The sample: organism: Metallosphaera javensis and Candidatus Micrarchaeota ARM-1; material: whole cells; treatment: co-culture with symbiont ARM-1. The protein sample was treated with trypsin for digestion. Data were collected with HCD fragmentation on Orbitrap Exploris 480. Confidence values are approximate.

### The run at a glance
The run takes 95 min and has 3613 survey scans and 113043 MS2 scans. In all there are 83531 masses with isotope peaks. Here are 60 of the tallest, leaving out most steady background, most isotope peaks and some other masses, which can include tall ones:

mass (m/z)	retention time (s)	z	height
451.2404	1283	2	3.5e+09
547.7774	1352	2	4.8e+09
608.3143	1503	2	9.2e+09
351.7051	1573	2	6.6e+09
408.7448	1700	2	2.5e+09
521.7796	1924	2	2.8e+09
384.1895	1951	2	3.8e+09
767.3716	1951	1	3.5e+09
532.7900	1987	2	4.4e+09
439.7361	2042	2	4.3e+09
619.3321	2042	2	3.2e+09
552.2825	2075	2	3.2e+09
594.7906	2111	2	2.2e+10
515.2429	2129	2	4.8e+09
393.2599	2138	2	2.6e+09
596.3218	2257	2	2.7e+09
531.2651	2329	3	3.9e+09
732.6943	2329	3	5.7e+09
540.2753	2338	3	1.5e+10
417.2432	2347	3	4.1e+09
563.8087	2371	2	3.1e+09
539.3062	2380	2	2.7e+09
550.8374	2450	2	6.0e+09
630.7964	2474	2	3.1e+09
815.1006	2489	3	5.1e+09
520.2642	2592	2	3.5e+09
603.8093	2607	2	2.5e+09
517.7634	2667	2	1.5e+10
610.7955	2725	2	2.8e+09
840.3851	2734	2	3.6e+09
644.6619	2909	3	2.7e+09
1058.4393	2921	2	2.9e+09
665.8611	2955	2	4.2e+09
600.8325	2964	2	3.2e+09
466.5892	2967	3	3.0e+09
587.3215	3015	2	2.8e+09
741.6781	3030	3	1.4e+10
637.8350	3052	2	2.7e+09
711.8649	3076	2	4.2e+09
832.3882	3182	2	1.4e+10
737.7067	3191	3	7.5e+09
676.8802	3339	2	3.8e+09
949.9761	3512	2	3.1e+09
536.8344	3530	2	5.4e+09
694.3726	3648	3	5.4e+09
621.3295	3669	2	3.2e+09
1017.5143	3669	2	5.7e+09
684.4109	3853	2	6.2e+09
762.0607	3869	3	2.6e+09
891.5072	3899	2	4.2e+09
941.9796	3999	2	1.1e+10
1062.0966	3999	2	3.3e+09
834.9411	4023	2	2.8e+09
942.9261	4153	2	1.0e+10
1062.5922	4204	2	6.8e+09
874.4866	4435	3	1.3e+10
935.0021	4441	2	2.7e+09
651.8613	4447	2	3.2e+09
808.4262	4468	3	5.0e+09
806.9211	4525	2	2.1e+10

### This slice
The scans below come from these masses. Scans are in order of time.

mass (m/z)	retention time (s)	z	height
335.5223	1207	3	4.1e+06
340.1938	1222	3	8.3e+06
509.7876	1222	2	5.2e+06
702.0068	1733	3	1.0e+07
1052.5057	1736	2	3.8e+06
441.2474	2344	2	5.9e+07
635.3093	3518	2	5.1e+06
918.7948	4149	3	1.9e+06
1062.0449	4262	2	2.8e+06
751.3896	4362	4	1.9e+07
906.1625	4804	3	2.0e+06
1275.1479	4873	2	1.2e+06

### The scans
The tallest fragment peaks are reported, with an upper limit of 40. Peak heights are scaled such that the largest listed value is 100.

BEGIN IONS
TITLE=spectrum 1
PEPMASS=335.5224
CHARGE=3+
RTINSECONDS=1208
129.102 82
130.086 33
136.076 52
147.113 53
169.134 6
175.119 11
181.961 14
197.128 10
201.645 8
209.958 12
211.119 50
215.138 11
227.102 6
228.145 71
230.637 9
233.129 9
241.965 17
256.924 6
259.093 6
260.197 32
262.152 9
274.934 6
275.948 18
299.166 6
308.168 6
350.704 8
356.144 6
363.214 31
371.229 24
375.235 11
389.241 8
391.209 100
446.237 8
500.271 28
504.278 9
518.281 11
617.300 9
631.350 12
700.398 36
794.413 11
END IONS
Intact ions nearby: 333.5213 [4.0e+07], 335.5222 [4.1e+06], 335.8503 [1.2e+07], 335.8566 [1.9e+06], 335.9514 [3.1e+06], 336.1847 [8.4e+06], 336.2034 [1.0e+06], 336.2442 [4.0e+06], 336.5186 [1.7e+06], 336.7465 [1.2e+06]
Fragment annotation: 136.076 = immonium Y, 175.119 = y1, 201.645 = y3^2+, 446.237 = y7^2+, 631.350 = y5, 794.413 = y6
Call: LPYNDVKR
P(correct): 90%

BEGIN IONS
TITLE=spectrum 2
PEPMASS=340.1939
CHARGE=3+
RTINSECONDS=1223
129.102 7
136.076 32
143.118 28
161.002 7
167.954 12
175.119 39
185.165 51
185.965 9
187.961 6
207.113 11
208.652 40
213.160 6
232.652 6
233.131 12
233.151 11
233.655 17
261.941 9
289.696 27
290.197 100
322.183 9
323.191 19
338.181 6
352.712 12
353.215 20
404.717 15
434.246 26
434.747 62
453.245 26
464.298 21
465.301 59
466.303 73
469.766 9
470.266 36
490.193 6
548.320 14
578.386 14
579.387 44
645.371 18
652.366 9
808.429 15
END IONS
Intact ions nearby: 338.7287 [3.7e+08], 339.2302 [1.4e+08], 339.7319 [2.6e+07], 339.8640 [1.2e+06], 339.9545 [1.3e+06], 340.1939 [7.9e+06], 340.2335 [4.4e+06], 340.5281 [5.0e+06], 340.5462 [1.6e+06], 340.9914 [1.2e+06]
Against scan 1, the neutral mass is about 14.01 Da heavier. Shared peaks include that scan's y1. Shifted by that mass, divided by the ion's charge: scan 1's y3^2+ to 208.652, y5 to 645.371, y6 to 808.429, y7^2+ to 453.245.
Fragment annotation: 136.076 = immonium Y, 175.119 = y1, 208.652 = y3^2+, 323.191 = y5^2+, 404.717 = y6^2+, 453.245 = y7^2+, 490.193 = PYND internal, 645.371 = y5, 808.429 = y6
Call: LPYNDVK(+14.02)R
P(correct): 70%
Also possible: LPYND(+14.02)VKR (20%)
The site of the modification is ambiguous.

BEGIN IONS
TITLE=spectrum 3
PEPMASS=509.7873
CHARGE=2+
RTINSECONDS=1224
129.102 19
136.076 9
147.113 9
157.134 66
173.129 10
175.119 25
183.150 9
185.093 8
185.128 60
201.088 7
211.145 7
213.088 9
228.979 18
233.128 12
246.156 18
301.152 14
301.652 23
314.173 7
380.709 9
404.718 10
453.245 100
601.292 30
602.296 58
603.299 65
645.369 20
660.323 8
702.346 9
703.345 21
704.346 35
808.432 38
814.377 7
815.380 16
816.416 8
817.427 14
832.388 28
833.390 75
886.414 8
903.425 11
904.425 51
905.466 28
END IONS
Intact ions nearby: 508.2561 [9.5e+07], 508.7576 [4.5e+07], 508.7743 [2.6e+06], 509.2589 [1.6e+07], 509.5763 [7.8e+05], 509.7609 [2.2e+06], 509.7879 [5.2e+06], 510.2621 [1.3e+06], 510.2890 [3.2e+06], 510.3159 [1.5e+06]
Compared with scan 1, the neutral mass is about 14.01 Da heavier. Shared peaks include that scan's y1. Moved by the same mass, divided by the ion's charge: that scan's y5 to 645.369, y6 to 808.432, y7^2+ to 453.245.
Fragment annotation: 136.076 = immonium Y, 175.119 = y1, 183.150 = a2, 211.145 = b2, 404.718 = y6^2+, 453.245 = y7^2+, 645.369 = y5, 702.346 = b6, 808.432 = y6
Call: LPYNDVK(+14.02)R
P(correct): 70%
Also possible: LPYND(+14.02)VKR (15%)
The site of the modification is ambiguous.

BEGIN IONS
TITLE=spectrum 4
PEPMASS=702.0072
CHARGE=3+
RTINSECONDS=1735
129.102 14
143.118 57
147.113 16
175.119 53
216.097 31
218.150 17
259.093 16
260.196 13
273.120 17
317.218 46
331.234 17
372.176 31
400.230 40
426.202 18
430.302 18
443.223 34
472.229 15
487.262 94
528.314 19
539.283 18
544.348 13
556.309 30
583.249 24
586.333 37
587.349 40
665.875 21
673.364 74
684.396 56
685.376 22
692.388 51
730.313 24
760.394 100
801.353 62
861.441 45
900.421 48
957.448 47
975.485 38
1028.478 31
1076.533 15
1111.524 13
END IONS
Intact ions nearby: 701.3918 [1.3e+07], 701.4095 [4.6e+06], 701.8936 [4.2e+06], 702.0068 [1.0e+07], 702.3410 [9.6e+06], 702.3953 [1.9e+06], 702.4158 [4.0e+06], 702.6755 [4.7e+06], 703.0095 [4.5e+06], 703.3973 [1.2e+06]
Fragment annotation: 175.119 = y1, 216.097 = b2, 487.262 = y5, 583.249 = b5, 586.333 = y6, 673.364 = y7, 730.313 = b6, 760.394 = y8, 801.353 = b7, 861.441 = y9, 900.421 = b8, 957.448 = b9, 975.485 = y10, 1028.478 = b10, 1076.533 = y11, 1111.524 = b11-H2O
Call: TNTHEFAVGATNTSSVAGP(+15.99)AR
P(correct): 40%

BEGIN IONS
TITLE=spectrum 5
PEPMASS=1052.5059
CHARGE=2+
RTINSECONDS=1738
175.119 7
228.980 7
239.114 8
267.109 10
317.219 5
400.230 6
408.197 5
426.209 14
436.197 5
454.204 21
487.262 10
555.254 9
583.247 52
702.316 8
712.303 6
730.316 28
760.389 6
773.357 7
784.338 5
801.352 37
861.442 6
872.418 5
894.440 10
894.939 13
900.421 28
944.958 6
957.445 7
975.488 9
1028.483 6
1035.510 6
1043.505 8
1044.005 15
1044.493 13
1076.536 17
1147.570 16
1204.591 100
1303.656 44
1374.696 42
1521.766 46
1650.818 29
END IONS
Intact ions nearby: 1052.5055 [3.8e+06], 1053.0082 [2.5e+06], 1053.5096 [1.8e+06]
Fragment annotation: 175.119 = y1, 239.114 = TH internal, 267.109 = HE internal, 426.209 = a4, 436.197 = b4-H2O, 454.204 = b4, 487.262 = y5, 555.254 = a5, 583.247 = b5, 702.316 = a6, 712.303 = b6-H2O, 730.316 = b6, 760.389 = y8, 773.357 = a7, 801.352 = b7, 861.442 = y9, 894.440 = y18^2+, 894.939 = y18^2+ iso1, 900.421 = b8, 944.958 = y19^2+, 957.445 = b9, 975.488 = y10, 1028.483 = b10, 1043.505 = parent-H2O^2+, 1044.005 = parent-H2O^2+ iso1, 1076.536 = y11, 1147.570 = y12, 1204.591 = y13, 1303.656 = y14, 1374.696 = y15, 1521.766 = y16, 1650.818 = y17
Call: TNTHEFAVGATNTSSVAGP(+15.99)AR
P(correct): 50%

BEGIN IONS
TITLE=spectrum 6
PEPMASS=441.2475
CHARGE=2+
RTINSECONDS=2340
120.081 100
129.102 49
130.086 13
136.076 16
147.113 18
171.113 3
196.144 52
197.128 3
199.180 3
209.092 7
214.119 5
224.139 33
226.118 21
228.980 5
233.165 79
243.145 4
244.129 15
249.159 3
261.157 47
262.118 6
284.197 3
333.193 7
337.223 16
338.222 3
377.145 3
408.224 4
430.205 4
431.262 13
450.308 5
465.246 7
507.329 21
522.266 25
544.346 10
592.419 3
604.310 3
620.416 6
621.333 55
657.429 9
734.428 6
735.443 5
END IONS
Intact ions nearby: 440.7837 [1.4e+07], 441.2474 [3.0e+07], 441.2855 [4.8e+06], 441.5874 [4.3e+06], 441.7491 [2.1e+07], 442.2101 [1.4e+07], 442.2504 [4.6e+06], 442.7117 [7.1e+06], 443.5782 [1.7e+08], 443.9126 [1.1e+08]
Fragment annotation: 120.081 = immonium F, 129.102 = y1-H2O, 130.086 = y1-NH3, 147.113 = y1, 214.119 = VGG internal, 233.165 = a2, 243.145 = y2-H2O, 244.129 = y2-NH3, 261.157 = b2, 262.118 = FN internal, 408.224 = y3, 465.246 = y4, 522.266 = y5, 604.310 = y6-NH3, 621.333 = b6
Call: FIVGGFNK
P(correct): 99%

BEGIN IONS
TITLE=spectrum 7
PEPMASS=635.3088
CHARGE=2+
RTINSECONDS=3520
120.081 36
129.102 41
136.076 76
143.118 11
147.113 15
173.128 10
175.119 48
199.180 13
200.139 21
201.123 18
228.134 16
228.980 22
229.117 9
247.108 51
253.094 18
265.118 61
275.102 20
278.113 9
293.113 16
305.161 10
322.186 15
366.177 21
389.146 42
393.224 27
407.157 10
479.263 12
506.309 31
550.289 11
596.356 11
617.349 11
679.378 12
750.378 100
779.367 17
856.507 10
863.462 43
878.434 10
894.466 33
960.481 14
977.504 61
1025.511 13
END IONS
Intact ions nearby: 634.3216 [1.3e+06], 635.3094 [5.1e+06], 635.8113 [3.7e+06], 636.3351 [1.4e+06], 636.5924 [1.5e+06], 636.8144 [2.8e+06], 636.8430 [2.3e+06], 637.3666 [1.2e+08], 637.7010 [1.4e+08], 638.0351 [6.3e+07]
Fragment annotation: 120.081 = immonium F, 136.076 = immonium Y, 175.119 = y1, 200.139 = NL-CO internal, 201.123 = LD-CO internal, 228.134 = NL internal, 229.117 = LD internal, 265.118 = a2, 275.102 = b2-H2O, 278.113 = YN internal, 293.113 = b2, 305.161 = y2-NH3, 322.186 = y2, 389.146 = b3-H2O, 393.224 = y3, 407.157 = b3, 506.309 = y4, 750.378 = y6, 863.462 = y7, 960.481 = y8-NH3, 977.504 = y8
Call: EYNLDELAFR
P(correct): 99%

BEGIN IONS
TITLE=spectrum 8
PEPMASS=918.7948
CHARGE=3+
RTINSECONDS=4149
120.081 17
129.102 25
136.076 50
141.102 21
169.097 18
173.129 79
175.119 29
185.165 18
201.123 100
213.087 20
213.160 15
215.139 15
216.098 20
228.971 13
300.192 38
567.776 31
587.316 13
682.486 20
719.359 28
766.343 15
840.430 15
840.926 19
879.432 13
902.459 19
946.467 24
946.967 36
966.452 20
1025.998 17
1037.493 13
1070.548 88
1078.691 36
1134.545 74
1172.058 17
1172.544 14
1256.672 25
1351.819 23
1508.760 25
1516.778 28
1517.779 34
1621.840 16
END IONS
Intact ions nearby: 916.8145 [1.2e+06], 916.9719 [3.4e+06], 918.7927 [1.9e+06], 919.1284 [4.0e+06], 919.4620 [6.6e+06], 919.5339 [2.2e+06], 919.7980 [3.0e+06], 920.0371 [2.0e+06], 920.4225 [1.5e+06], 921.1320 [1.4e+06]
Fragment annotation: 136.076 = immonium Y, 173.129 = a2, 175.119 = y1, 201.123 = b2, 300.192 = b3, 840.430 = y13^2+, 840.926 = y13^2+ iso1, 946.467 = y15^2+, 946.967 = y15^2+ iso1, 1256.672 = y10, 1516.778 = y12, 1517.779 = y12 iso1
Call: TVVIYESAPDYPYPDKWAEIIER
P(correct): 90%

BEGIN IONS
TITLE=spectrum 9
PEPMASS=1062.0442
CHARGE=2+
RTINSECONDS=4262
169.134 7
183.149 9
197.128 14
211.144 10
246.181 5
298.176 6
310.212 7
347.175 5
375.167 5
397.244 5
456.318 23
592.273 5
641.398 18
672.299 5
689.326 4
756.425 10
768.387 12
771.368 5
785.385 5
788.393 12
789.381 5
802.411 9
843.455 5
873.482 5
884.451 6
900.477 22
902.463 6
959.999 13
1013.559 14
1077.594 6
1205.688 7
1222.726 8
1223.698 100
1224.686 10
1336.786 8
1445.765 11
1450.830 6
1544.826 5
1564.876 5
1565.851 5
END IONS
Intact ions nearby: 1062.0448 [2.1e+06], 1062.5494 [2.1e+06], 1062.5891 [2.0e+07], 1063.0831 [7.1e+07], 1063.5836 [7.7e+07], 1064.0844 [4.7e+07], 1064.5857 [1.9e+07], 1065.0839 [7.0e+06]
Fragment annotation: 902.463 = y17-H2O^2+, 959.999 = y18^2+, 1445.765 = y13, 1544.826 = y14
Call: GFPGGYVGLDLTHLGESYIK
P(correct): 60%

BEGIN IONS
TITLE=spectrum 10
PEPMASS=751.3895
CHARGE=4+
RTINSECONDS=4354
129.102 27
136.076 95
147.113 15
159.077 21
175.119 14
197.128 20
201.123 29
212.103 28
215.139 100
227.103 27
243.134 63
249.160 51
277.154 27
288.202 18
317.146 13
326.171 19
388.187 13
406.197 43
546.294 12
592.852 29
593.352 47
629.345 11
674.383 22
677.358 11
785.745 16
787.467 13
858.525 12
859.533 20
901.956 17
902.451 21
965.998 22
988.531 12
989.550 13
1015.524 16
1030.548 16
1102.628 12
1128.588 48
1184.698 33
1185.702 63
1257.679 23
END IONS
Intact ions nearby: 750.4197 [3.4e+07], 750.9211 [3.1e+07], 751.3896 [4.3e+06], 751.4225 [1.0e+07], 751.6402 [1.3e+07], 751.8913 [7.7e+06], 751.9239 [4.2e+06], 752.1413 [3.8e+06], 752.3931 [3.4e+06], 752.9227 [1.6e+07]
Fragment annotation: 136.076 = immonium Y, 175.119 = y1, 197.128 = VP internal, 215.139 = a2, 227.103 = PE internal, 243.134 = b2, 249.160 = IY-CO internal, 277.154 = IY internal, 288.202 = y2, 326.171 = EVP internal, 388.187 = b3-H2O, 406.197 = b3, 546.294 = y4, 629.345 = y11^2+, 674.383 = y5, 677.358 = y17^3+, 785.745 = y20^3+, 787.467 = y6, 901.956 = b15^2+, 902.451 = b15^2+ iso1, 965.998 = y16^2+, 1015.524 = y17^2+, 1030.548 = y8, 1128.588 = y19^2+, 1257.679 = y11
Call: EIYIEVPEVKW(+15.99)DDIGGLNEIKEELR
P(correct): 70%

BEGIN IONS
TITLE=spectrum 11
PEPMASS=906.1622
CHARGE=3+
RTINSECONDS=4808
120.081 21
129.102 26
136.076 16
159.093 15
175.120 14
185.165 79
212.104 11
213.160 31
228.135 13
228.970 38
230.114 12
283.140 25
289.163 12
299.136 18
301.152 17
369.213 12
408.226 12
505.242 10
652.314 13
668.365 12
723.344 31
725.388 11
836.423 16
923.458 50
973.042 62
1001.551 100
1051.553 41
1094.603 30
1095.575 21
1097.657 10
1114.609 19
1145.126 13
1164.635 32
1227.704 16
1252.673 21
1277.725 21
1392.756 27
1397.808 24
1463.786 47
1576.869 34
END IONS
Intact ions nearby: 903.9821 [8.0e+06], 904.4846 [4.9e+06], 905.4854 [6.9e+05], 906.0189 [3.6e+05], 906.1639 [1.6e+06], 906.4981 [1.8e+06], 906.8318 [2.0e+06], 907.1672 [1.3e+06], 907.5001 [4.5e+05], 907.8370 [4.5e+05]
Fragment annotation: 120.081 = immonium F, 159.093 = immonium W, 175.120 = y1, 185.165 = a2, 212.104 = GPG internal, 213.160 = b2, 228.135 = IGG internal, 289.163 = y2, 369.213 = PGTI internal, 505.242 = y4, 652.314 = y5, 723.344 = y6, 836.423 = y7, 923.458 = y8, 973.042 = y18^2+, 1001.551 = y19^2+, 1051.553 = y9, 1094.603 = y20^2+, 1145.126 = y21^2+, 1164.635 = y10, 1252.673 = y24^2+, 1277.725 = y11, 1392.756 = y12, 1463.786 = y13, 1576.869 = y14
Call: VIGGTTWGPGTIIADIIKSIAFSENR
P(correct): 99%

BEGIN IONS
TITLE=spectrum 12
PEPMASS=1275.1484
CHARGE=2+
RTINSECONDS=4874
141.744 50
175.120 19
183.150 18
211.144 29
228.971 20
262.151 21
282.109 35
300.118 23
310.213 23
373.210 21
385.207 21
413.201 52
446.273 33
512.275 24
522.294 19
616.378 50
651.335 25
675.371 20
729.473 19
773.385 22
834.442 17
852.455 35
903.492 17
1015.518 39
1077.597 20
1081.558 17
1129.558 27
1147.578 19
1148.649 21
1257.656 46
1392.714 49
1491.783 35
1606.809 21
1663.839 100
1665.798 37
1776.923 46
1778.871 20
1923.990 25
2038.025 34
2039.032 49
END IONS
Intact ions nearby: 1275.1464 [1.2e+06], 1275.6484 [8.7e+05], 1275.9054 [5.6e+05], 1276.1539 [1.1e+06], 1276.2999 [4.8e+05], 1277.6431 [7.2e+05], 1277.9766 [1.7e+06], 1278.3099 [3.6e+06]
Fragment annotation: 175.120 = y1, 183.150 = PL-CO internal, 211.144 = PL internal, 262.151 = y2, 282.109 = b3-H2O, 300.118 = b3, 310.213 = PLV internal, 385.207 = a4, 413.201 = b4, 446.273 = y4, 512.275 = b5, 616.378 = y6, 729.473 = y7, 773.385 = b7, 1077.597 = y10, 1148.649 = y11, 1392.714 = y13, 1491.783 = y14, 1606.809 = y15, 1663.839 = y16, 1776.923 = y17, 1923.990 = y18, 2038.025 = y19, 2039.032 = y19 iso1
Call: DSPLVNFLGDVDEANSFIGLAISR
P(correct): 99%

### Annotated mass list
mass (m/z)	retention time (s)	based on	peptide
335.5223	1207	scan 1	LPYNDVKR
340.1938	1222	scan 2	LPYNDVK(+14.02)R (site uncertain)
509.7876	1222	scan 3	LPYNDVK(+14.02)R (site uncertain)
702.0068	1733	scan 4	TNTHEFAVGATNTSSVAGP(+15.99)AR (only a guess)
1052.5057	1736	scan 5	TNTHEFAVGATNTSSVAGP(+15.99)AR (uncertain)
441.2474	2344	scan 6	FIVGGFNK
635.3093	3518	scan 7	EYNLDELAFR
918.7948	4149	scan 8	TVVIYESAPDYPYPDKWAEIIER
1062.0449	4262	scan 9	GFPGGYVGLDLTHLGESYIK (uncertain)
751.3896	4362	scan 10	EIYIEVPEVKW(+15.99)DDIGGLNEIKEELR (uncertain)
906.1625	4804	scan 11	VIGGTTWGPGTIIADIIKSIAFSENR
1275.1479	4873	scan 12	DSPLVNFLGDVDEANSFIGLAISR